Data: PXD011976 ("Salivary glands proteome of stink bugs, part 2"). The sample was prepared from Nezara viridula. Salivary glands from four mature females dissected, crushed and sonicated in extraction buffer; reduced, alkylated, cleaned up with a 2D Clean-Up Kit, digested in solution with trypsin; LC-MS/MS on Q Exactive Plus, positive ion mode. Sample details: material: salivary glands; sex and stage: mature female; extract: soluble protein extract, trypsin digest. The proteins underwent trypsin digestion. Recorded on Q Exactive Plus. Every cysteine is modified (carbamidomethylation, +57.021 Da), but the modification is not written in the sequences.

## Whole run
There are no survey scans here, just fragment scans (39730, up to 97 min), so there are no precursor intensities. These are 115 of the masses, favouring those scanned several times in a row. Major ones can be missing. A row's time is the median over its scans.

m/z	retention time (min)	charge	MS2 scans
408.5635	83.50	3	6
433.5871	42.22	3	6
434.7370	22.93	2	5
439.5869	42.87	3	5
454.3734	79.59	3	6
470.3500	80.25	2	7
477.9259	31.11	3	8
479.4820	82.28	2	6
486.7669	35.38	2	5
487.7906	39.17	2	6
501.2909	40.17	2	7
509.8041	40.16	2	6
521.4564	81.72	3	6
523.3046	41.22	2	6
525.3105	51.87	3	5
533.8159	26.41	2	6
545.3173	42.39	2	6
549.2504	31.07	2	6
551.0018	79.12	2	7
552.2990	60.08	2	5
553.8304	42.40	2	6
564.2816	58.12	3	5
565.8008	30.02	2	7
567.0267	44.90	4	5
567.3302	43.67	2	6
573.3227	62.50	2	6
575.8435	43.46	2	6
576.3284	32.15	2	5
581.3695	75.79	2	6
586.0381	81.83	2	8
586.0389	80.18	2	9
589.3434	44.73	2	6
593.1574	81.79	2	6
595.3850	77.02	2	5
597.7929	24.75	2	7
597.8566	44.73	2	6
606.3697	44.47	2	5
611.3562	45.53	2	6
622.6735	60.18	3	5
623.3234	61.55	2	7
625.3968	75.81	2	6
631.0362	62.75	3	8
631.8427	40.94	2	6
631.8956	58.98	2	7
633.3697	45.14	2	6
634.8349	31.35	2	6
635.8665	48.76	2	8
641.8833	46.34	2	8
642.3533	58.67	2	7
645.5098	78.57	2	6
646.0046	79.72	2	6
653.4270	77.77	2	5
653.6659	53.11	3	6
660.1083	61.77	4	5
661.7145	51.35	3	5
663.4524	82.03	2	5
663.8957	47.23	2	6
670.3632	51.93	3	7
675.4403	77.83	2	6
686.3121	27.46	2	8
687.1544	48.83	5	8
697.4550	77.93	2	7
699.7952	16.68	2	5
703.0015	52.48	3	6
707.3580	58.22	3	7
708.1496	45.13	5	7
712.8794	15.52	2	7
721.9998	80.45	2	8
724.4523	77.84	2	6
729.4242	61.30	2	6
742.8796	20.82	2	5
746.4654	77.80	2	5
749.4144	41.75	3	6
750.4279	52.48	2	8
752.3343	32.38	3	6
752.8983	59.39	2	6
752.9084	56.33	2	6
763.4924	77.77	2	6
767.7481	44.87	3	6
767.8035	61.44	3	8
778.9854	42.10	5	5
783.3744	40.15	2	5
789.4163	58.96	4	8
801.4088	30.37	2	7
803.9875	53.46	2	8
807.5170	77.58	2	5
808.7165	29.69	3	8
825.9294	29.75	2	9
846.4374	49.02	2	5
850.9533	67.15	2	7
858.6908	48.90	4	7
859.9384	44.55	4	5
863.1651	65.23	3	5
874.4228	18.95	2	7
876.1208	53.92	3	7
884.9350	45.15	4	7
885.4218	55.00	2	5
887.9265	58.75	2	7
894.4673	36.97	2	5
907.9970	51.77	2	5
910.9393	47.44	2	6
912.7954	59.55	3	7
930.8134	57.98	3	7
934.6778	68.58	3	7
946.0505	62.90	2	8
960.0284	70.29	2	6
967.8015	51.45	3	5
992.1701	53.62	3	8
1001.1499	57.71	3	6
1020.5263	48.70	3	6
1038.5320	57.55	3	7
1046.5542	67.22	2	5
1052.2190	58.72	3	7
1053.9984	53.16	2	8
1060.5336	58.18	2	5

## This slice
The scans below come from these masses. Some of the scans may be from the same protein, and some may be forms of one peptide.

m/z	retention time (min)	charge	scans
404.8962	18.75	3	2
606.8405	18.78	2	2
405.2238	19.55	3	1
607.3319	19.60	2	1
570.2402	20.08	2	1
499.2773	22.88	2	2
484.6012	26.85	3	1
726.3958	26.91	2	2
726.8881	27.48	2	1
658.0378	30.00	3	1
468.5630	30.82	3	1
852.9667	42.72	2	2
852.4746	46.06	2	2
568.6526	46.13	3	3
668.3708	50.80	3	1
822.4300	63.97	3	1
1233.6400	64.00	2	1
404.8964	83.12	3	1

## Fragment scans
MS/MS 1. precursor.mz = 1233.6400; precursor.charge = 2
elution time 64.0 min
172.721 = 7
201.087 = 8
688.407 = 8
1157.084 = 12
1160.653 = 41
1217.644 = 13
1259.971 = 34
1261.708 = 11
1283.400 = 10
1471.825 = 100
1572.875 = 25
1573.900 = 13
What each peak is: b2 201.087 | y10 1160.653 | y11 1261.708 | y13 1471.825 | y14 1572.875
Potential peptides:
1) AELATEDYTPLTPVMEGFVILR with an M+1 precursor 60%
Source protein: 26S proteasome non-ATPase regulatory subunit 2 (NEZAVI_LOCUS13276, A0A9P0MVE6), if the peptide is right

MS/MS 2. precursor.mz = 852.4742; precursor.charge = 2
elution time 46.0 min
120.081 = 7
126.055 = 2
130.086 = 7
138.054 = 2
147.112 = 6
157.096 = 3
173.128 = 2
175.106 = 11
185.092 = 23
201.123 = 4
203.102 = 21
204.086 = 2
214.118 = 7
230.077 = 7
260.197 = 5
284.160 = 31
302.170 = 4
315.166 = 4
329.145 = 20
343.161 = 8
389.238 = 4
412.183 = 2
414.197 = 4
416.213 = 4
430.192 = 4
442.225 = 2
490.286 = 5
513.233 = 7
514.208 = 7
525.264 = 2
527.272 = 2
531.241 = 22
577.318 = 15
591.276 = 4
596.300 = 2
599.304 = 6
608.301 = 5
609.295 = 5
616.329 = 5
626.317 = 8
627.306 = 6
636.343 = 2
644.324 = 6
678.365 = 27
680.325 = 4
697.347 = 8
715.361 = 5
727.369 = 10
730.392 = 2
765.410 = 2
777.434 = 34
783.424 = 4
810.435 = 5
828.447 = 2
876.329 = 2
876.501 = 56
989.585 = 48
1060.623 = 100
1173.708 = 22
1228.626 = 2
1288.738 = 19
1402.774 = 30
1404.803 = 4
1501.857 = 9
What each peak is: y1-NH3 130.086 | y1 147.112 | internal TV-CO 173.128 | a2 175.106 | b2-H2O 185.092 | internal TV 201.123 | b2 203.102 | internal VN 214.118 | internal ND 230.077 | y2 260.197 | b3-H2O 284.160 | b3 302.170 | internal TVN 315.166 | internal VND 329.145 | internal NDI 343.161 | y3 389.238 | internal NDIA 414.197 | b4 416.213 | internal TVND 430.192 | y4 490.286 | b5-H2O 513.233 | b5-NH3 514.208 | b5 531.241 | y5 577.318 | a6 616.329 | b6-H2O 626.317 | b6 644.324 | y6 678.365 | b7-H2O 697.347 | b7 715.361 | y7 777.434 | b8-H2O 810.435 | b8 828.447 | y8 876.501 | y9 989.585 | y10 1060.623 | y11 1173.708 | y12 1288.738 | y13 1402.774 | y14 1501.857
Potential peptides:
1) TTVNDIAIVVTSTEIK 99%
Source protein: limulus clotting factor C (NEZAVI_LOCUS14981, A0A9P0MWT7)

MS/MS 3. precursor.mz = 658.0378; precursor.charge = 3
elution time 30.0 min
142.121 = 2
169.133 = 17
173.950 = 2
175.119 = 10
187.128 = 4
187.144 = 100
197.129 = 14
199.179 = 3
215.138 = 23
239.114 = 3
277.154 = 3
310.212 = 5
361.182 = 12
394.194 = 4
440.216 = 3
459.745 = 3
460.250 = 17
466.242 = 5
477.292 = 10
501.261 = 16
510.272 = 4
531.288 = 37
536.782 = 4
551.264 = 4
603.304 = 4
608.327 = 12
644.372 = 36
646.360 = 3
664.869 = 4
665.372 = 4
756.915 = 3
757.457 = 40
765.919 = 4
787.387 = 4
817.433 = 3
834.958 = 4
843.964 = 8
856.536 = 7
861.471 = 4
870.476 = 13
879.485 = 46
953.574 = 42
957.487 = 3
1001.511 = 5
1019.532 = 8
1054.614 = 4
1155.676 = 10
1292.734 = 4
What each peak is: y1 175.119 | a2 187.144 | b2-H2O 197.129 | b2 215.138 | internal HT 239.114 | internal PVL 310.212 | y3 361.182 | b9^2+ 459.745 | y4 460.250 | y9^2+ 477.292 | b10-H2O^2+ 501.261 | b10^2+ 510.272 | y5 531.288 | b12^2+ 608.327 | y6 644.372 | b13^2+ 664.869 | b13^2+ iso1 665.372 | y14-H2O^2+ 756.915 | y7 757.457 | y14^2+ 765.919 | b8 817.433 | y16-H2O^2+ 834.958 | y16^2+ 843.964 | y8 856.536 | y17-H2O^2+ 870.476 | y17^2+ 879.485 | y9 953.574 | b10-H2O 1001.511 | b10 1019.532 | y10 1054.614 | y11 1155.676 | y12 1292.734
Potential peptides:
1) TIAGVHTHTTPVLLAVGER 99%
Source protein: 26S proteasome non-ATPase regulatory subunit 2 (NEZAVI_LOCUS13276, A0A9P0MVE6)

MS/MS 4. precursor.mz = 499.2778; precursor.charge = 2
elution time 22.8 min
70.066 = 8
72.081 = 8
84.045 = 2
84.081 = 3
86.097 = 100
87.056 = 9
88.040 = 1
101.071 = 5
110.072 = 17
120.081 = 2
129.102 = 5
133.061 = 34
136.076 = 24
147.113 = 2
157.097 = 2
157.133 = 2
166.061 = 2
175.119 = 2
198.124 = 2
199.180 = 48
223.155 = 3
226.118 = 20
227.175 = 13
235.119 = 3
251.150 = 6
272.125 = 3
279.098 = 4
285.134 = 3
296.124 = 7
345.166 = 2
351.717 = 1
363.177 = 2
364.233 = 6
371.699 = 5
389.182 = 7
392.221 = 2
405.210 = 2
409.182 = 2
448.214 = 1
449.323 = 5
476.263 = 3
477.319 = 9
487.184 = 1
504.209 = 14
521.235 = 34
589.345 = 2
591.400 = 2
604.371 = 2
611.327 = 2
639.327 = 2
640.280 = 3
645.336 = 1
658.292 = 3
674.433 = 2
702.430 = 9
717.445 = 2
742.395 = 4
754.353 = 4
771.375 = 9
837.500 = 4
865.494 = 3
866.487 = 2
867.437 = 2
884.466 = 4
What each peak is: imm(P) 70.066 | imm(Q-NH3) 84.045 | imm(L/I) 86.097 | imm(N) 87.056 | imm(Q) 101.071 | imm(H) 110.072 | y1 133.061 | imm(Y) 136.076 | internal PQ-CO 198.124 | a2 199.180 | internal IH-CO 223.155 | internal PQ 226.118 | b2 227.175 | internal HP 235.119 | internal IH 251.150 | y2-NH3 279.098 | y2 296.124 | b6^2+ 351.717 | internal HPQ 363.177 | internal IIH 364.233 | internal PQY 389.182 | a4 449.323 | internal IHPQ 476.263 | b4 477.319 | y4-NH3 504.209 | y4 521.235 | y5 658.292 | a6 674.433 | b6 702.430 | y6-NH3 754.353 | y6 771.375 | a7 837.500 | b7 865.494 | y7-NH3 867.437 | y7 884.466
Potential peptides:
1) IIIHPQYN 99%
Source protein: limulus clotting factor C (NEZAVI_LOCUS14981, A0A9P0MWT7)

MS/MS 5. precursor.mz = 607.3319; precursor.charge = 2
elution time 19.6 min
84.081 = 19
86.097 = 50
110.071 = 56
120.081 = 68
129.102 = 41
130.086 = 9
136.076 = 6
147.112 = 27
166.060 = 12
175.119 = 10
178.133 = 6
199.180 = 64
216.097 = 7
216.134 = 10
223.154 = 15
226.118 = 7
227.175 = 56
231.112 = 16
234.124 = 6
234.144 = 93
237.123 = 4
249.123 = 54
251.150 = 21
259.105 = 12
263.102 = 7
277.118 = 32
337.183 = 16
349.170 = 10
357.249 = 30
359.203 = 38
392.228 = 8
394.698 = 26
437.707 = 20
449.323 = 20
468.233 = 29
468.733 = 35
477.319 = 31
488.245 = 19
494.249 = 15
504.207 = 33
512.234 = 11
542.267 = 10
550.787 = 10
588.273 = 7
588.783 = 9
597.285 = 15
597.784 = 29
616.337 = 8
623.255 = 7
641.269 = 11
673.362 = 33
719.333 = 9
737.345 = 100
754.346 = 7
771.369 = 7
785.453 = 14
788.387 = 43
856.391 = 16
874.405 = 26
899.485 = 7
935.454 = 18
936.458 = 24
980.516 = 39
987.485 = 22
Compared with scan 4, the neutral mass is about 216.11 Da heavier. Shared peaks include scan 4's b2 and b4. Moved by the same mass: that scan's y1 to 349.170 (y3 here), y2 to 512.234 (y4 here), y4 to 737.345 (y6 here), y5 to 874.405 (y7 here), y6 to 987.485 (y8 here).
What each peak is: imm(K-NH3) 84.081 | imm(L/I) 86.097 | imm(H) 110.071 | y1-H2O 129.102 | y1-NH3 130.086 | imm(Y) 136.076 | y1 147.112 | a2 199.180 | y2-H2O 216.134 | internal IH-CO 223.154 | internal PQ 226.118 | b2 227.175 | y2 234.144 | internal IH 251.150 | y3 349.170 | y7^2+ 437.707 | a4 449.323 | b4 477.319 | y8^2+ 494.249 | internal PQYN[+0.9840] 504.207 | y4 512.234 | y9^2+ 550.787 | y6-H2O 719.333 | y6 737.345 | y7-H2O 856.391 | y7 874.405 | b8 980.516 | y8 987.485
Potential peptides:
1) IIIHPQYN[+0.9840]SK 99%
Source protein: limulus clotting factor C (NEZAVI_LOCUS14981, A0A9P0MWT7)

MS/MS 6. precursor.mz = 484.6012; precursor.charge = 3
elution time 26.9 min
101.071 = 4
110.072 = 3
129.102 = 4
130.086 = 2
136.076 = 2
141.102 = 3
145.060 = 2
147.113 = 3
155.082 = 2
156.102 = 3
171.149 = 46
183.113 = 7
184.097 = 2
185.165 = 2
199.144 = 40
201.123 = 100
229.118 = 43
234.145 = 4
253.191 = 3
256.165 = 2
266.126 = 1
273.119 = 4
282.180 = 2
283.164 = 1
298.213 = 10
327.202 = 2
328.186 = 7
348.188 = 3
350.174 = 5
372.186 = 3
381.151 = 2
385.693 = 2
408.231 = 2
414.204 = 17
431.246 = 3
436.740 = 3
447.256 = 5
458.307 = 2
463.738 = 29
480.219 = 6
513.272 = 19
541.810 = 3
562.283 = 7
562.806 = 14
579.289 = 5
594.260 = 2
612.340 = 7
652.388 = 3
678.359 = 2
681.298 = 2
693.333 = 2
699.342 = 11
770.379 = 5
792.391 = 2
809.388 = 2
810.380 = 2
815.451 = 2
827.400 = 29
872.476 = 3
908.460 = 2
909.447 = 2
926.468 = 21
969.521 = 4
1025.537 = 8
What each peak is: imm(H) 110.072 | y1-H2O 129.102 | y1-NH3 130.086 | y1 147.113 | internal VV-CO 171.149 | internal VV 199.144 | a2 201.123 | b2 229.118 | y2 234.145 | internal VVG 256.165 | internal GAH 266.126 | internal VVV 298.213 | internal VVGA 327.202 | b3 328.186 | y3 348.188 | y6^2+ 350.174 | internal GAHD 381.151 | y7^2+ 385.693 | y8^2+ 414.204 | y4 447.256 | y9^2+ 463.738 | y10^2+ 513.272 | y5 562.283 | y11^2+ 562.806 | y12^2+ 612.340 | y6 699.342 | y7 770.379 | y8-H2O 809.388 | y8-NH3 810.380 | y8 827.400 | y9-H2O 908.460 | y9-NH3 909.447 | y9 926.468 | y10 1025.537
Potential peptides:
1) DLVVVVGAHDVNSK 99%
Source protein: limulus clotting factor C (NEZAVI_LOCUS14981, A0A9P0MWT7)
Probably mixed in: SGQVIPGYGHAVLR, 3+, precursor 485.27. Ions: b2 145.060 | b3 273.119 | b4 372.186 | y4 458.307 | y6 652.388 | y7 815.451 | y8 872.476 | y9 969.521

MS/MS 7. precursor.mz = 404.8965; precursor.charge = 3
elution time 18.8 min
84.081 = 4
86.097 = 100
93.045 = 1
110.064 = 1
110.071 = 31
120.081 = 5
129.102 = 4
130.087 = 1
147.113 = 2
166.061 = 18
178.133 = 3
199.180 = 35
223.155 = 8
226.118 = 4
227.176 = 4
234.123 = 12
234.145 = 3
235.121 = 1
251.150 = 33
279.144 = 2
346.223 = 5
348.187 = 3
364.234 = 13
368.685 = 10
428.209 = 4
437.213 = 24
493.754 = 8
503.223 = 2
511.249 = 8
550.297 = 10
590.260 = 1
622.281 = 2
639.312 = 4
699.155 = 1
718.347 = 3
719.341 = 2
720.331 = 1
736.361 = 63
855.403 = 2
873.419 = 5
Against scan 5, the neutral mass is about 0.98 Da lighter. The peaks in common include that scan's b2, y1 and y2. Shifted by that mass, divided by the ion's charge: scan 5's y3 to 348.187, y4 to 511.249, y6 to 736.361, y7 to 873.419, y7^2+ to 437.213.
What each peak is: imm(K-NH3) 84.081 | imm(L/I) 86.097 | imm(H) 110.071 | y1-H2O 129.102 | y1-NH3 130.087 | y1 147.113 | a2 199.180 | internal IH-CO 223.155 | internal PQ 226.118 | b2 227.176 | y2 234.145 | internal IH 251.150 | y3 348.187 | internal IIH 364.234 | y6^2+ 368.685 | y7-H2O^2+ 428.209 | y7^2+ 437.213 | y8^2+ 493.754 | internal PQYN 503.223 | y4 511.249 | y9^2+ 550.297 | internal PQYNS 590.260 | y5-NH3 622.281 | y5 639.312 | y6-H2O 718.347 | y6-NH3 719.341 | y6 736.361 | y7-H2O 855.403 | y7 873.419
Potential peptides:
1) IIIHPQYNSK 99%
Source protein: limulus clotting factor C (NEZAVI_LOCUS14981, A0A9P0MWT7)

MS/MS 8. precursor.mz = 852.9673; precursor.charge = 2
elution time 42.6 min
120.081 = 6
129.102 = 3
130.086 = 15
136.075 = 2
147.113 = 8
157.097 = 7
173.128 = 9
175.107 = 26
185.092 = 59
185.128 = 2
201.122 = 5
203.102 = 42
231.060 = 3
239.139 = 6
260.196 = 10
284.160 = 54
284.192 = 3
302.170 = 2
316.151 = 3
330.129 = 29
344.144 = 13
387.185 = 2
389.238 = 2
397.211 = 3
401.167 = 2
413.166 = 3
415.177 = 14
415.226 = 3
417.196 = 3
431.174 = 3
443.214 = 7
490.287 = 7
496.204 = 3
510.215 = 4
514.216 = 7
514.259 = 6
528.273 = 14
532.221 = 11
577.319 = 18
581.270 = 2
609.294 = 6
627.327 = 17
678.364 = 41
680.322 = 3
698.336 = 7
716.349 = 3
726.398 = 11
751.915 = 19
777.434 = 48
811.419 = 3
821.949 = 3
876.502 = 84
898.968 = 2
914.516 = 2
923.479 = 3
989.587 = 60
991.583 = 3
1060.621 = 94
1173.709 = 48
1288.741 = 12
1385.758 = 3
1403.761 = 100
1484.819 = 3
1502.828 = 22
Relative to scan 2, the neutral mass is about 0.99 Da heavier. Recurring here: scan 2's y5, y6, y7, y8, y9, y10, y11 and y12. Moved by the same mass: that scan's b4 to 417.196, b5 to 532.221, b7 to 716.349, y13 to 1403.761, y14 to 1502.828.
What each peak is: y1-H2O 129.102 | y1-NH3 130.086 | y1 147.113 | internal TV-CO 173.128 | a2 175.107 | b2-H2O 185.092 | internal IA 185.128 | internal TV 201.122 | b2 203.102 | internal N[+0.9840]D 231.060 | y2 260.196 | b3-H2O 284.160 | b3 302.170 | internal TVN[+0.9840] 316.151 | internal VN[+0.9840]D 330.129 | internal N[+0.9840]DI 344.144 | y3 389.238 | b4 417.196 | internal TVN[+0.9840]D 431.174 | internal VN[+0.9840]DI 443.214 | y4 490.287 | b5-H2O 514.216 | b5 532.221 | y5 577.319 | y6 678.364 | b7-H2O 698.336 | b7 716.349 | y14^2+ 751.915 | y7 777.434 | b8-H2O 811.419 | y8 876.502 | y9 989.587 | y10 1060.621 | y11 1173.709 | y12 1288.741 | y13-H2O 1385.758 | y13 1403.761 | y14-H2O 1484.819 | y14 1502.828
Potential peptides:
1) TTVN[+0.9840]DIAIVVTSTEIK 99%
Source protein: limulus clotting factor C (NEZAVI_LOCUS14981, A0A9P0MWT7)

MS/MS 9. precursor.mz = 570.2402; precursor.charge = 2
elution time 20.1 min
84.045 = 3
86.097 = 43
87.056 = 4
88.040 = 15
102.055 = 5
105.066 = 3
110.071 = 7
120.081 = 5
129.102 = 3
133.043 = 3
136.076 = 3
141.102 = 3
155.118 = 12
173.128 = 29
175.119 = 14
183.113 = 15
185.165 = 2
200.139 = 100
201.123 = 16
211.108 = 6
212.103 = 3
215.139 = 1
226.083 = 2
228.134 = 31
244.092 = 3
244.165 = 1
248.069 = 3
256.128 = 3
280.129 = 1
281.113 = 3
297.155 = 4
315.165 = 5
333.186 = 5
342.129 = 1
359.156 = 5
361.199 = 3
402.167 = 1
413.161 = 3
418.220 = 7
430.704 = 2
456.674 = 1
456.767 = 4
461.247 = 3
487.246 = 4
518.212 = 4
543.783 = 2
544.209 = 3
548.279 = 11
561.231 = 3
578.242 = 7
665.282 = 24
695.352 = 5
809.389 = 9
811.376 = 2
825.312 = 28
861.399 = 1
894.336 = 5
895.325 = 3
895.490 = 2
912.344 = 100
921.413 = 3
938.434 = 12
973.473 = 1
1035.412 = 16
What each peak is: imm(L/I) 86.097 | a1 87.056 | imm(C(cam)) 133.043 | internal LS-CO 173.128 | y1 175.119 | internal LS-H2O 183.113 | a2 200.139 | internal LS 201.123 | b2-NH3 211.108 | b2 228.134 | internal SC 248.069 | y4-NH3^2+ 281.113 | b3-H2O 297.155 | b3 315.165 | y2 361.199 | y6^2+ 413.161 | y3 418.220 | y7^2+ 456.674 | precursor-H2O^2+ 561.231 | y5 665.282 | y6 825.312 | y7-H2O 894.336 | y7-NH3 895.325 | y7 912.344
Potential peptides:
1) NLSCSCGWR 99%
Source protein: limulus clotting factor C (NEZAVI_LOCUS14981, A0A9P0MWT7)

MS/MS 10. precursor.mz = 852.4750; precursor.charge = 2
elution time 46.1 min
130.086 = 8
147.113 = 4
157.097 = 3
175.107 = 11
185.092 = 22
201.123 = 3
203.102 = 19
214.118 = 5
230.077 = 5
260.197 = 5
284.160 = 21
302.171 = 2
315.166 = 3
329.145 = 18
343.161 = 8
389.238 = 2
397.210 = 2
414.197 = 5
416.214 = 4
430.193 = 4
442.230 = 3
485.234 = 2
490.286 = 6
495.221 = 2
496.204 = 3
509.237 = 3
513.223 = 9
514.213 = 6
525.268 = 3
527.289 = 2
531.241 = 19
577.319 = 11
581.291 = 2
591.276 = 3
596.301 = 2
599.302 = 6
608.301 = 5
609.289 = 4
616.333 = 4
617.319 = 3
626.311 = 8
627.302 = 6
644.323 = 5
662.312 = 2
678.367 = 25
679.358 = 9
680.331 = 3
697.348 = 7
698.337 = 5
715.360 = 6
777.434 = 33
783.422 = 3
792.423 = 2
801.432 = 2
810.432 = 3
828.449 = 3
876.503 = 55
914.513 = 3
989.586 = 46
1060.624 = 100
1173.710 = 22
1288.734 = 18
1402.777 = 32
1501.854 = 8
The same precursor as scan 2 and at about the same time. Shared peaks include scan 2's y7, y8, y9, y10, y11, y12, y13 and y14.
What each peak is: y1-NH3 130.086 | y1 147.113 | a2 175.107 | b2-H2O 185.092 | internal TV 201.123 | b2 203.102 | internal VN 214.118 | internal ND 230.077 | y2 260.197 | b3-H2O 284.160 | b3 302.171 | internal TVN 315.166 | internal VND 329.145 | internal NDI 343.161 | y3 389.238 | internal NDIA 414.197 | b4 416.214 | internal TVND 430.193 | internal VNDI 442.230 | y4 490.286 | b5-NH3 514.213 | b5 531.241 | y5 577.319 | a6 616.333 | b6-H2O 626.311 | b6-NH3 627.302 | b6 644.323 | y6 678.367 | b7-H2O 697.348 | b7-NH3 698.337 | b7 715.360 | y7 777.434 | b8-H2O 810.432 | b8 828.449 | y8 876.503 | y9 989.586 | y10 1060.624 | y11 1173.710 | y12 1288.734 | y13 1402.777 | y14 1501.854
Potential peptides:
1) TTVNDIAIVVTSTEIK 99%
Source protein: limulus clotting factor C (NEZAVI_LOCUS14981, A0A9P0MWT7)

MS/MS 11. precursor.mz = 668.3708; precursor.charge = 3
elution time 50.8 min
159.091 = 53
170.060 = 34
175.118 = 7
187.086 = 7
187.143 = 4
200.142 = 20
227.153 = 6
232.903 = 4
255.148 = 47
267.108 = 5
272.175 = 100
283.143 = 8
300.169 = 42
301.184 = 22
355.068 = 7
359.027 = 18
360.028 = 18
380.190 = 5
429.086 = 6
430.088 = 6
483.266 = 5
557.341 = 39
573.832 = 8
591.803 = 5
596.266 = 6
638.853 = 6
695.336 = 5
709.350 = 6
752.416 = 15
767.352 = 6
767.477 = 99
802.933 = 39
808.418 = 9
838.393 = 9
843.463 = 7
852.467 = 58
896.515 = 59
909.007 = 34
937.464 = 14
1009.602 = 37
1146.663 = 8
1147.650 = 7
What each peak is: imm(W) 159.091 | y1 175.118 | internal EH 267.108 | a2 272.175 | b2 300.169 | internal EHL 380.190 | y5 557.341 | y10^2+ 573.832 | y13^2+ 752.416 | y7 767.477 | y14^2+ 802.933 | y15-H2O^2+ 843.463 | y15^2+ 852.467 | y8 896.515 | y16^2+ 909.007 | y9 1009.602 | y10 1146.663
Potential peptides:
1) WLVTLDEHLEPLPVSVR 99%
Source protein: 26S proteasome non-ATPase regulatory subunit 2 (NEZAVI_LOCUS13276, A0A9P0MVE6)

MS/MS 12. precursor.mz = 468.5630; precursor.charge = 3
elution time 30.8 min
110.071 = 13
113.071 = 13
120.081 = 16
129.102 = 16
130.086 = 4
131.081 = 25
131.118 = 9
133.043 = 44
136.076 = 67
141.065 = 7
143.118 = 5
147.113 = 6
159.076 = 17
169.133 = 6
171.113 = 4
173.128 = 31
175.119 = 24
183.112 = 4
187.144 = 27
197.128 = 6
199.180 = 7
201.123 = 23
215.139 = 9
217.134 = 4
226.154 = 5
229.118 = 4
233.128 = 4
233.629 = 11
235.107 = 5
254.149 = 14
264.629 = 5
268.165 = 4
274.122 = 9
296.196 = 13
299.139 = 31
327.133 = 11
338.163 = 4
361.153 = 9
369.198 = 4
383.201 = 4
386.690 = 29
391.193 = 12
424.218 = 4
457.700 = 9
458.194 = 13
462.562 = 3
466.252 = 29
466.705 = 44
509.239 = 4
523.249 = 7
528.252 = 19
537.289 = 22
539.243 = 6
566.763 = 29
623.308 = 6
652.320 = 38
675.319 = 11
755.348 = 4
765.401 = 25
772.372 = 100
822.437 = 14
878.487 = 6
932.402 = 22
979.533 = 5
What each peak is: imm(H) 110.071 | imm(F) 120.081 | a2 131.081 | imm(C(cam)) 133.043 | b2-H2O 141.065 | b2 159.076 | internal LS-CO 173.128 | y1 175.119 | internal LS-H2O 183.112 | internal TL-CO 187.144 | internal TL-H2O 197.128 | internal LS 201.123 | internal TL 215.139 | b3-H2O 254.149 | y4^2+ 264.629 | internal LC 274.122 | y5^2+ 338.163 | internal SLC 361.153 | y6^2+ 386.690 | y3 391.193 | y7-H2O^2+ 457.700 | y7-NH3^2+ 458.194 | precursor-H2O^3+ 462.562 | y7^2+ 466.705 | y8^2+ 523.249 | y4 528.252 | y9^2+ 566.763 | y10^2+ 623.308 | y5 675.319 | y6-NH3 755.348 | y6 772.372 | y7 932.402
Potential peptides:
1) GTLSLCPFHTDR 99%
Source protein: 26S proteasome non-ATPase regulatory subunit 2 (NEZAVI_LOCUS13276, A0A9P0MVE6)
Probably mixed in: YYVTIIDAPGHR, 3+, precursor 468.91. Ions: b2 327.133 | y3 369.198 | y4 466.252 | y5 537.289 | y6 652.320 | y7 765.401 | y8 878.487 | y9 979.533

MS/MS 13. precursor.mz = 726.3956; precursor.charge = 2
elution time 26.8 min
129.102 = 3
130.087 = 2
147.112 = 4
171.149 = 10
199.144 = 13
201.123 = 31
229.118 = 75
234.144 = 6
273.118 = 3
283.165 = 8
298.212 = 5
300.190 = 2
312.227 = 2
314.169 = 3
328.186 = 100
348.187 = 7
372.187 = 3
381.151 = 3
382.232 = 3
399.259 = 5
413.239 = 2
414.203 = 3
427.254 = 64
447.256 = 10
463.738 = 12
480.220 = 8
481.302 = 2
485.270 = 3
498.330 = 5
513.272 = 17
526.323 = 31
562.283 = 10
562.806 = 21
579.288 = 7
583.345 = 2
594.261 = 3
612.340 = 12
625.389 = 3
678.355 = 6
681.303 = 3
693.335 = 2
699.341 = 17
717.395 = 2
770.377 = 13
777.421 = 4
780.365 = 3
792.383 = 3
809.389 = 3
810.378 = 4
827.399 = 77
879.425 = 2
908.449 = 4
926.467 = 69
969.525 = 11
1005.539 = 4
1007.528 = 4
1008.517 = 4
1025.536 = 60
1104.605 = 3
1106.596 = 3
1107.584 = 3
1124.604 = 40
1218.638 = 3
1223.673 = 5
Same neutral mass as scan 6, in a different charge state and at about the same time. Recurring here: scan 6's y8, y8^2+, y9, y9^2+, y10, y10^2+, y11^2+ and y12^2+.
What each peak is: y1-H2O 129.102 | y1-NH3 130.087 | y1 147.112 | internal VV-CO 171.149 | internal VV 199.144 | a2 201.123 | b2 229.118 | y2 234.144 | internal VVV 298.212 | a3 300.190 | internal LVV 312.227 | b3 328.186 | y3 348.187 | internal GAHD 381.151 | a4 399.259 | y8^2+ 414.203 | b4 427.254 | y4 447.256 | y9^2+ 463.738 | a5 498.330 | y10^2+ 513.272 | b5 526.323 | y5 562.283 | y11^2+ 562.806 | y12^2+ 612.340 | b6 625.389 | y6 699.341 | precursor-H2O^2+ 717.395 | y7 770.377 | y8-H2O 809.389 | y8-NH3 810.378 | y8 827.399 | y9-H2O 908.449 | y9 926.467 | b10 1005.539 | y10-H2O 1007.528 | y10-NH3 1008.517 | y10 1025.536 | b11 1104.605 | y11-H2O 1106.596 | y11-NH3 1107.584 | y11 1124.604 | b12 1218.638 | y12 1223.673
Potential peptides:
1) DLVVVVGAHDVNSK 99%
Source protein: limulus clotting factor C (NEZAVI_LOCUS14981, A0A9P0MWT7)

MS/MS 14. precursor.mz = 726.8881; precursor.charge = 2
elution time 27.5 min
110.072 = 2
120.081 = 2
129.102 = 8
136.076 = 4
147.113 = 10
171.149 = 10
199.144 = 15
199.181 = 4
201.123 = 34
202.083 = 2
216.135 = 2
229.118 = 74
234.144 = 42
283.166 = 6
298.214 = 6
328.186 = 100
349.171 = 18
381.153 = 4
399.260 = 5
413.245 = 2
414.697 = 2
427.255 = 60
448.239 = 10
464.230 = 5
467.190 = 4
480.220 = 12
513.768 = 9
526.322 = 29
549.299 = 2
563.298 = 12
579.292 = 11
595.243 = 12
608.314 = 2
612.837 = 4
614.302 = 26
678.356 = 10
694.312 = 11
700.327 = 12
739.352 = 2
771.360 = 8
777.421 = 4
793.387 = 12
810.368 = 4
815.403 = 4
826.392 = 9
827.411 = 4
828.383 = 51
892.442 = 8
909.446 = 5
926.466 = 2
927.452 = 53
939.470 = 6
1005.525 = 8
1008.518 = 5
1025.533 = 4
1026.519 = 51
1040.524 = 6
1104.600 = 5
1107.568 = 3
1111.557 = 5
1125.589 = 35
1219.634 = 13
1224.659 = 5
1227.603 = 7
Against scan 6, this peptide measures about 0.98 Da heavier. Shared peaks include that scan's b2, b3, y1 and y2. Shifted by that mass: that scan's y3 to 349.171, y4 to 448.239, y6 to 700.327, y7 to 771.360, y8 to 828.383.
What each peak is: imm(H) 110.072 | y1-H2O 129.102 | y1 147.113 | internal VV-CO 171.149 | internal VV 199.144 | a2 201.123 | y2-H2O 216.135 | b2 229.118 | y2 234.144 | internal VVV 298.214 | b3 328.186 | y3 349.171 | internal GAHD 381.153 | a4 399.260 | y8^2+ 414.697 | b4 427.255 | y4 448.239 | y9^2+ 464.230 | internal HDVN[+0.9840] 467.190 | y10^2+ 513.768 | b5 526.322 | y11^2+ 563.298 | y12^2+ 612.837 | y6 700.327 | y7 771.360 | y8-H2O 810.368 | y8 828.383 | y9-H2O 909.446 | y9 927.452 | y10-H2O 1008.518 | y10 1026.519 | b11 1104.600 | y11-H2O 1107.568 | y11 1125.589 | b12 1219.634 | y12 1224.659
Potential peptides:
1) DLVVVVGAHDVN[+0.9840]SK 99%
Source protein: limulus clotting factor C (NEZAVI_LOCUS14981, A0A9P0MWT7)

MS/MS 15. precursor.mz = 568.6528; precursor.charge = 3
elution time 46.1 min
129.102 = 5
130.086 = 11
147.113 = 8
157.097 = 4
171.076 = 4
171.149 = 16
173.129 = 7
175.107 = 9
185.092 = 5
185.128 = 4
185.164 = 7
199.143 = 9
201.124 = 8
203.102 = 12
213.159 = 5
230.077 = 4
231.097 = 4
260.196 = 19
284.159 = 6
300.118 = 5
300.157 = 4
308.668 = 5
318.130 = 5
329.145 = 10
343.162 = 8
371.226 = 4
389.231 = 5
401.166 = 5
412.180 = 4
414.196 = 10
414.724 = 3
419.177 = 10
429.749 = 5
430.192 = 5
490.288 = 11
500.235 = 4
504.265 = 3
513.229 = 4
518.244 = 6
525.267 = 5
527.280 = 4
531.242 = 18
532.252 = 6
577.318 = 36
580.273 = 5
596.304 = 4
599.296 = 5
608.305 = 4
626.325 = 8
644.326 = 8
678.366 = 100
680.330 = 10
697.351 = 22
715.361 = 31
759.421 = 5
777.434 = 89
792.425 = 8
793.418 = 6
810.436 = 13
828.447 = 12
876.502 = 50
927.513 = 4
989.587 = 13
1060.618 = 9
Same neutral mass as scan 10, at another charge and at about the same time. Shared peaks include scan 10's y2, y4, y5, y6, y7, y8, y9 and y10.
What each peak is: y1-H2O 129.102 | y1-NH3 130.086 | y1 147.113 | internal VV-CO 171.149 | internal TV-CO 173.129 | a2 175.107 | b2-H2O 185.092 | internal IA 185.128 | internal IV-CO 185.164 | internal VV 199.143 | internal TV 201.124 | b2 203.102 | internal IV 213.159 | internal ND 230.077 | internal TE 231.097 | y2 260.196 | b3-H2O 284.159 | internal STE-H2O 300.118 | internal DIA 300.157 | internal STE 318.130 | internal VND 329.145 | internal NDI 343.162 | y3-H2O 371.226 | internal NDIA 414.196 | internal TSTE 419.177 | y8-H2O^2+ 429.749 | internal TVND 430.192 | y4 490.288 | b5-H2O 513.229 | b5 531.242 | y5 577.318 | b6 644.326 | y6 678.366 | b7-H2O 697.351 | b7 715.361 | y7-H2O 759.421 | y7 777.434 | b8-H2O 810.436 | b8 828.447 | y8 876.502 | b9 927.513 | y9 989.587 | y10 1060.618
Potential peptides:
1) TTVNDIAIVVTSTEIK 99%
Source protein: limulus clotting factor C (NEZAVI_LOCUS14981, A0A9P0MWT7)

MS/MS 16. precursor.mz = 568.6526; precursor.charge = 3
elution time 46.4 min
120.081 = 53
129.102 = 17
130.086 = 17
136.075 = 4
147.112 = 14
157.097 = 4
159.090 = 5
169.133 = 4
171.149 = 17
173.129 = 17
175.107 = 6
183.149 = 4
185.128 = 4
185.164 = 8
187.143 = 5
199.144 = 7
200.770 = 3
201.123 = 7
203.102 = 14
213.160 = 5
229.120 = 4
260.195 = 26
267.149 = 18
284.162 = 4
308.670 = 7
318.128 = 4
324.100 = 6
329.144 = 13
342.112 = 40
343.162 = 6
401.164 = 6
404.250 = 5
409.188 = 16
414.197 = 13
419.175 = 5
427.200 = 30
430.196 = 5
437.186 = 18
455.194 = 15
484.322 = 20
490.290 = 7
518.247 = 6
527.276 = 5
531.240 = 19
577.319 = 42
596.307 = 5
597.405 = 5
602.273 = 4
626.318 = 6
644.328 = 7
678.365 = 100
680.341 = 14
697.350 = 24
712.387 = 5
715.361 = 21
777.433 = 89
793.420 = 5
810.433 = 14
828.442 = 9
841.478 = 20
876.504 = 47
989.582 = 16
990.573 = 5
Same neutral mass as scan 10, in a different charge state and at about the same time. Recurring here: scan 10's y1, y2, y4, y5, y6, y7, y8 and y9.
What each peak is: y1-H2O 129.102 | y1-NH3 130.086 | y1 147.112 | internal VV-CO 171.149 | internal TV-CO 173.129 | a2 175.107 | internal IA 185.128 | internal IV-CO 185.164 | internal VV 199.144 | internal TV 201.123 | b2 203.102 | internal IV 213.160 | internal DI 229.120 | y2 260.195 | b3-H2O 284.162 | internal STE 318.128 | internal VND 329.144 | internal NDI 343.162 | internal NDIA 414.197 | internal TSTE 419.175 | internal TVND 430.196 | y4 490.290 | b5 531.240 | y5 577.319 | b6-H2O 626.318 | b6 644.328 | y6 678.365 | b7-H2O 697.350 | b7 715.361 | y7 777.433 | b8-H2O 810.433 | b8 828.442 | y8 876.504 | y9 989.582
Potential peptides:
1) TTVNDIAIVVTSTEIK 99%
Source protein: limulus clotting factor C (NEZAVI_LOCUS14981, A0A9P0MWT7)

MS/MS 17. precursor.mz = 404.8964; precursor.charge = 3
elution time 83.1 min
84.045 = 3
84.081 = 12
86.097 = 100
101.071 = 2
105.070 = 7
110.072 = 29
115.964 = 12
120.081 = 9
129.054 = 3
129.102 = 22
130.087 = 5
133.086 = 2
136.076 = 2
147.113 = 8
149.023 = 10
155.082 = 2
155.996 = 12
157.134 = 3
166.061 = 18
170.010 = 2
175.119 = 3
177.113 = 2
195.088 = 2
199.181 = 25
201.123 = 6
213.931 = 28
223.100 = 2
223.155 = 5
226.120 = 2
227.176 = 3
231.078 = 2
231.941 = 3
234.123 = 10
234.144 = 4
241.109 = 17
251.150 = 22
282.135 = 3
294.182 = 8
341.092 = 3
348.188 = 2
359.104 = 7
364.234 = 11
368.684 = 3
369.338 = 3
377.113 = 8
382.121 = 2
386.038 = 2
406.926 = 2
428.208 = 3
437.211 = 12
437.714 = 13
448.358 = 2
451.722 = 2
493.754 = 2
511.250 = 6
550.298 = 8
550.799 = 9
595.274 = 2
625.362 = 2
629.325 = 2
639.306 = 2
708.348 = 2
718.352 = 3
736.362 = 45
The same precursor as scan 7, but 64 min later. Recurring here: that scan's y3, y4, y5, y6, y6^2+, y7^2+, y8^2+ and y9^2+.
What each peak is: imm(Q-NH3) 84.045 | imm(K-NH3) 84.081 | imm(L/I) 86.097 | imm(Q) 101.071 | imm(H) 110.072 | y1-H2O 129.102 | y1-NH3 130.087 | imm(Y) 136.076 | y1 147.113 | a2 199.181 | internal IH-CO 223.155 | internal PQ 226.120 | b2 227.176 | y2 234.144 | internal IH 251.150 | y3 348.188 | internal IIH 364.234 | y6^2+ 368.684 | y7-H2O^2+ 428.208 | y7^2+ 437.211 | y7^2+ iso1 437.714 | y8^2+ 493.754 | y4 511.250 | y9^2+ 550.298 | y9^2+ iso1 550.799 | y5 639.306 | y6-H2O 718.352 | y6 736.362
Potential peptides:
1) IIIHPQYNSK 99%
Source protein: limulus clotting factor C (NEZAVI_LOCUS14981, A0A9P0MWT7)

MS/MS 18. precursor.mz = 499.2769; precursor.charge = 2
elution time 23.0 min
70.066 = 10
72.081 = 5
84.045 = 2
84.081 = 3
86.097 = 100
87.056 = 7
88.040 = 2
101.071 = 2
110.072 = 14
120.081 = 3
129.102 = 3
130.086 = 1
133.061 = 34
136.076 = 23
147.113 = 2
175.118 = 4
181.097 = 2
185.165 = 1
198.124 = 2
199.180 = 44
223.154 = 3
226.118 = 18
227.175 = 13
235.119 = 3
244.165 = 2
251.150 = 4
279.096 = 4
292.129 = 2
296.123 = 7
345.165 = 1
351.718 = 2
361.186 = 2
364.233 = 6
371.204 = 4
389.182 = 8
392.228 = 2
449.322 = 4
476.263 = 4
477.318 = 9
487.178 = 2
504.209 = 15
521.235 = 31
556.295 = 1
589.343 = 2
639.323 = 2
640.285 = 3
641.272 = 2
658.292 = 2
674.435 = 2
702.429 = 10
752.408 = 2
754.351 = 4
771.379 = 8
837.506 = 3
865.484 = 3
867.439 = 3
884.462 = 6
The same precursor as scan 4 and at about the same time. The peaks in common include that scan's b6^2+, b7, y1, y2, y4, y5, y6 and y7.
What each peak is: imm(P) 70.066 | imm(Q-NH3) 84.045 | imm(L/I) 86.097 | imm(N) 87.056 | imm(Q) 101.071 | imm(H) 110.072 | y1 133.061 | imm(Y) 136.076 | internal PQ-CO 198.124 | a2 199.180 | internal IH-CO 223.154 | internal PQ 226.118 | b2 227.175 | internal HP 235.119 | internal IH 251.150 | y2-NH3 279.096 | internal QY 292.129 | y2 296.123 | b6^2+ 351.718 | internal IIH 364.233 | internal PQY 389.182 | a4 449.322 | internal IHPQ 476.263 | b4 477.318 | y4-NH3 504.209 | y4 521.235 | y5-NH3 641.272 | y5 658.292 | a6 674.435 | b6 702.429 | y6-NH3 754.351 | y6 771.379 | b7 865.484 | y7-NH3 867.439 | y7 884.462
Potential peptides:
1) IIIHPQYN 99%
Source protein: limulus clotting factor C (NEZAVI_LOCUS14981, A0A9P0MWT7)

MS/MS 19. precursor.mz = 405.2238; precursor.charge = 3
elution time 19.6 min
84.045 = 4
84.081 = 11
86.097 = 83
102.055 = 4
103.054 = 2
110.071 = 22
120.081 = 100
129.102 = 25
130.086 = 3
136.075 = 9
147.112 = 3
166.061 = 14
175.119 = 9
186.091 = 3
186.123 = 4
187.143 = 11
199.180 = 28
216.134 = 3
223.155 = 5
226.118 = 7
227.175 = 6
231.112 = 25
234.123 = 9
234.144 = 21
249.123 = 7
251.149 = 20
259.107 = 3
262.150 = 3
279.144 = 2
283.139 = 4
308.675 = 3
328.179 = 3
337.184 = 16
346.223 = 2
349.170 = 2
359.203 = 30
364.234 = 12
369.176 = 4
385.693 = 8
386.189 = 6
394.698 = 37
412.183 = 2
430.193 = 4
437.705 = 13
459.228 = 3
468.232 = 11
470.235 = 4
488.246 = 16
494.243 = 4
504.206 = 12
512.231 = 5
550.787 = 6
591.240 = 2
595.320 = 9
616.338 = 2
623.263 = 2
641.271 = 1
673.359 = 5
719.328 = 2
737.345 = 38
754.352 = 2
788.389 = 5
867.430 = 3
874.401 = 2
Same neutral mass as scan 5, at another charge and at about the same time. Recurring here: that scan's y2, y3, y4, y6, y7, y7^2+, y8^2+ and y9^2+.
What each peak is: imm(Q-NH3) 84.045 | imm(K-NH3) 84.081 | imm(L/I) 86.097 | imm(H) 110.071 | y1-H2O 129.102 | y1-NH3 130.086 | imm(Y) 136.075 | y1 147.112 | a2 199.180 | y2-H2O 216.134 | b2 227.175 | y2 234.144 | y3 349.170 | internal IIH 364.234 | y6^2+ 369.176 | y7^2+ 437.705 | y8^2+ 494.243 | internal PQYN[+0.9840] 504.206 | y4 512.231 | y9^2+ 550.787 | internal PQYN[+0.9840]S 591.240 | y5-NH3 623.263 | y6-H2O 719.328 | y6 737.345 | y7 874.401
Potential peptides:
1) IIIHPQYN[+0.9840]SK 99%
Source protein: limulus clotting factor C (NEZAVI_LOCUS14981, A0A9P0MWT7)

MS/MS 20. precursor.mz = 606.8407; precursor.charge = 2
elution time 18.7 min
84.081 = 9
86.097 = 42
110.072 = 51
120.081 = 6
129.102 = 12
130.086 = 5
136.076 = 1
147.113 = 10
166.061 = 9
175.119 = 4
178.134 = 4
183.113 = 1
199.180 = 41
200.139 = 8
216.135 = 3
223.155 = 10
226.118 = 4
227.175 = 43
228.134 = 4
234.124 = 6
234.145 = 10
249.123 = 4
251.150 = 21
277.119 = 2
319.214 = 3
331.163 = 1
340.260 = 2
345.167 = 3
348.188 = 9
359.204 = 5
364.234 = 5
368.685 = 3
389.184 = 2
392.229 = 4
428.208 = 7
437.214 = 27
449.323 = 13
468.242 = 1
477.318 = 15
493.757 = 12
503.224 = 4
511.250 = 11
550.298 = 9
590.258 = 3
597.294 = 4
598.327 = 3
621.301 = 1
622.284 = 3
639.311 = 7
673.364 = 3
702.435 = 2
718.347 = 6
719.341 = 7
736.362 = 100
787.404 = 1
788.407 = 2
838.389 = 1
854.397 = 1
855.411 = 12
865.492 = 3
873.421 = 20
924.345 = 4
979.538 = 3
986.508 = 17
The same neutral mass as scan 17, in a different charge state, but 64 min earlier. The peaks in common include that scan's y3, y4, y5, y6, y6^2+, y7^2+, y8^2+ and y9^2+.
What each peak is: imm(K-NH3) 84.081 | imm(L/I) 86.097 | imm(H) 110.072 | y1-H2O 129.102 | y1-NH3 130.086 | imm(Y) 136.076 | y1 147.113 | a2 199.180 | y2-H2O 216.135 | internal IH-CO 223.155 | internal PQ 226.118 | b2 227.175 | y2 234.145 | internal IH 251.150 | y3-NH3 331.163 | b3 340.260 | y3 348.188 | internal IIH 364.234 | y6^2+ 368.685 | internal PQY 389.184 | y7-H2O^2+ 428.208 | y7^2+ 437.214 | a4 449.323 | b4 477.318 | y8^2+ 493.757 | internal PQYN 503.224 | y4 511.250 | y9^2+ 550.298 | internal PQYNS 590.258 | precursor-NH3^2+ 598.327 | y5-H2O 621.301 | y5-NH3 622.284 | y5 639.311 | b6 702.435 | y6-H2O 718.347 | y6-NH3 719.341 | y6 736.362 | y7-H2O 855.411 | b7 865.492 | y7 873.421 | b8 979.538 | y8 986.508
Potential peptides:
1) IIIHPQYNSK 99%
Source protein: limulus clotting factor C (NEZAVI_LOCUS14981, A0A9P0MWT7)

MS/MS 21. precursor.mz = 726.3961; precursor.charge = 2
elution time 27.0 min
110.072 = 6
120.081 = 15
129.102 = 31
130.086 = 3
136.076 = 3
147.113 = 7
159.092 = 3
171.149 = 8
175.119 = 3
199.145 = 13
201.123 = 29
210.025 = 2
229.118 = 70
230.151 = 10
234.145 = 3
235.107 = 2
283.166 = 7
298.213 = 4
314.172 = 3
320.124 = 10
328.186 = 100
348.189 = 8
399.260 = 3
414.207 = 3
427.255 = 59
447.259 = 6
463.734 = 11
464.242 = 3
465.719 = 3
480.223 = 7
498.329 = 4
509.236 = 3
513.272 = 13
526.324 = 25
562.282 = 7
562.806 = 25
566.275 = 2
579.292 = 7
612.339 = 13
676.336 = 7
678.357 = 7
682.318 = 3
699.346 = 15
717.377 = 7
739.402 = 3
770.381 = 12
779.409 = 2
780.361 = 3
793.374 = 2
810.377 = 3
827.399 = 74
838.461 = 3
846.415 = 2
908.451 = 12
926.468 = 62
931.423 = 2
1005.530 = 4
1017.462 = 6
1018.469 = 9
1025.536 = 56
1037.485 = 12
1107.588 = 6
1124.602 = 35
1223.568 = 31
The same precursor as scan 13 and at about the same time. Recurring here: that scan's y8^2+, y9, y9^2+, y10, y10^2+, y11, y11^2+ and y12^2+.
What each peak is: imm(H) 110.072 | y1-H2O 129.102 | y1-NH3 130.086 | y1 147.113 | internal VV-CO 171.149 | internal VV 199.145 | a2 201.123 | b2 229.118 | y2 234.145 | internal VVV 298.213 | b3 328.186 | y3 348.189 | a4 399.260 | y8^2+ 414.207 | b4 427.255 | y4 447.259 | y9^2+ 463.734 | a5 498.329 | y10^2+ 513.272 | b5 526.324 | y5 562.282 | y11^2+ 562.806 | y12^2+ 612.339 | y6-NH3 682.318 | y6 699.346 | y7 770.381 | y8-NH3 810.377 | y8 827.399 | y9-H2O 908.451 | y9 926.468 | b10 1005.530 | y10 1025.536 | y11-NH3 1107.588 | y11 1124.602
Potential peptides:
1) DLVVVVGAHDVNSK 99%
Source protein: limulus clotting factor C (NEZAVI_LOCUS14981, A0A9P0MWT7)

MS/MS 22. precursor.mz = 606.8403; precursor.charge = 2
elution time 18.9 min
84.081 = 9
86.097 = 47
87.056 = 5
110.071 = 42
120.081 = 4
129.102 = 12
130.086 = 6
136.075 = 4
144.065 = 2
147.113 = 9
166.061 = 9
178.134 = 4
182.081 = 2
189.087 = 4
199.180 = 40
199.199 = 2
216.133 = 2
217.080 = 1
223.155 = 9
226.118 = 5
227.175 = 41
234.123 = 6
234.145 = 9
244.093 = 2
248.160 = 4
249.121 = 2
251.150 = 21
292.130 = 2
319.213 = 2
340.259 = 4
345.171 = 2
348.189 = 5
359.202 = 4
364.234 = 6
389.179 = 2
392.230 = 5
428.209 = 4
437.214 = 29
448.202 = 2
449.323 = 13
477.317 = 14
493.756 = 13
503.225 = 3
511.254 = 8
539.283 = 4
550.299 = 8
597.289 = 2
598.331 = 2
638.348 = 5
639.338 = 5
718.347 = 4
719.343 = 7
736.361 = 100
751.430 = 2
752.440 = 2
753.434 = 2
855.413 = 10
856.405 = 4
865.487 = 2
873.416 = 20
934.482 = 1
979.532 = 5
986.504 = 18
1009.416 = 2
Same precursor as scan 20 and at about the same time. Recurring here: scan 20's y3, y4, y6, y7, y7^2+, y8, y8^2+ and y9^2+.
What each peak is: imm(K-NH3) 84.081 | imm(L/I) 86.097 | imm(N) 87.056 | imm(H) 110.071 | y1-H2O 129.102 | y1-NH3 130.086 | imm(Y) 136.075 | y1 147.113 | a2 199.180 | y2-H2O 216.133 | internal IH-CO 223.155 | internal PQ 226.118 | b2 227.175 | y2 234.145 | internal IH 251.150 | internal QY 292.130 | b3 340.259 | y3 348.189 | internal IIH 364.234 | internal PQY 389.179 | y7-H2O^2+ 428.209 | y7^2+ 437.214 | a4 449.323 | b4 477.317 | y8^2+ 493.756 | internal PQYN 503.225 | y4 511.254 | y9^2+ 550.299 | precursor-NH3^2+ 598.331 | y6-H2O 718.347 | y6-NH3 719.343 | y6 736.361 | y7-H2O 855.413 | b7 865.487 | y7 873.416 | b8 979.532 | y8 986.504
Potential peptides:
1) IIIHPQYNSK 99%
Source protein: limulus clotting factor C (NEZAVI_LOCUS14981, A0A9P0MWT7)

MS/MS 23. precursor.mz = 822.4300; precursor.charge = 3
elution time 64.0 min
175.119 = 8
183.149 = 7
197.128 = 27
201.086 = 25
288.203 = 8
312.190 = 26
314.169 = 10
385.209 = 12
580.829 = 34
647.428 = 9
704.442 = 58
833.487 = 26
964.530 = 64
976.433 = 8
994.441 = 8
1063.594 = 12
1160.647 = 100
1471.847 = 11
What each peak is: y1 175.119 | internal PV 197.128 | b2 201.086 | y2 288.203 | internal TPL 312.190 | b3 314.169 | b4 385.209 | y10^2+ 580.829 | y5 647.428 | y6 704.442 | y7 833.487 | y8 964.530 | b9-H2O 976.433 | b9 994.441 | y9 1063.594 | y10 1160.647 | y13 1471.847
Potential peptides:
1) AELATEDYTPLTPVMEGFVILR 99%
Source protein: 26S proteasome non-ATPase regulatory subunit 2 (NEZAVI_LOCUS13276, A0A9P0MVE6)

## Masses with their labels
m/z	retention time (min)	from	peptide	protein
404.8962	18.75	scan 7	IIIHPQYNSK	limulus clotting factor C (A0A9P0MWT7)
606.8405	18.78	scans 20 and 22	IIIHPQYNSK	limulus clotting factor C (A0A9P0MWT7)
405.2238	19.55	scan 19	IIIHPQYN[+0.9840]SK	limulus clotting factor C (A0A9P0MWT7)
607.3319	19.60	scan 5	IIIHPQYN[+0.9840]SK	limulus clotting factor C (A0A9P0MWT7)
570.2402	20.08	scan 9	NLSCSCGWR	limulus clotting factor C (A0A9P0MWT7)
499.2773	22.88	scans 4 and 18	IIIHPQYN	limulus clotting factor C (A0A9P0MWT7)
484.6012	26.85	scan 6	DLVVVVGAHDVNSK	limulus clotting factor C (A0A9P0MWT7)
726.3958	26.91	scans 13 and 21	DLVVVVGAHDVNSK	limulus clotting factor C (A0A9P0MWT7)
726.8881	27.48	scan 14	DLVVVVGAHDVN[+0.9840]SK	limulus clotting factor C (A0A9P0MWT7)
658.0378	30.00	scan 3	TIAGVHTHTTPVLLAVGER	26S proteasome non-ATPase regulatory subunit 2 (A0A9P0MVE6)
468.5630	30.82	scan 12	GTLSLCPFHTDR	26S proteasome non-ATPase regulatory subunit 2 (A0A9P0MVE6)
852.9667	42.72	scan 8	TTVN[+0.9840]DIAIVVTSTEIK	limulus clotting factor C (A0A9P0MWT7)
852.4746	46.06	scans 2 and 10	TTVNDIAIVVTSTEIK	limulus clotting factor C (A0A9P0MWT7)
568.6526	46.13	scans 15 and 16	TTVNDIAIVVTSTEIK	limulus clotting factor C (A0A9P0MWT7)
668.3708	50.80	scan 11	WLVTLDEHLEPLPVSVR	26S proteasome non-ATPase regulatory subunit 2 (A0A9P0MVE6)
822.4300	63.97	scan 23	AELATEDYTPLTPVMEGFVILR	26S proteasome non-ATPase regulatory subunit 2 (A0A9P0MVE6)
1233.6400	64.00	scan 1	AELATEDYTPLTPVMEGFVILR with an M+1 precursor (uncertain)	26S proteasome non-ATPase regulatory subunit 2 (A0A9P0MVE6), if the peptide is right
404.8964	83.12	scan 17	IIIHPQYNSK	limulus clotting factor C (A0A9P0MWT7)

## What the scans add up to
- Scans 2, 4, 5, 6, 7, 8, 9, 10, 13, 14, 15, 16, 17, 18, 19, 20, 21 and 22: 5 peptides of limulus clotting factor C (NEZAVI_LOCUS14981, A0A9P0MWT7). These scans cover residues 17-25, 81-94 and 107-132 of its 277 residues.
- Scans 3, 11, 12 and 23: 4 peptides of 26S proteasome non-ATPase regulatory subunit 2 (NEZAVI_LOCUS13276, A0A9P0MVE6). These scans cover residues 748-759, 803-819 and 835-875 of its 880 residues. Scan 1 may belong here too.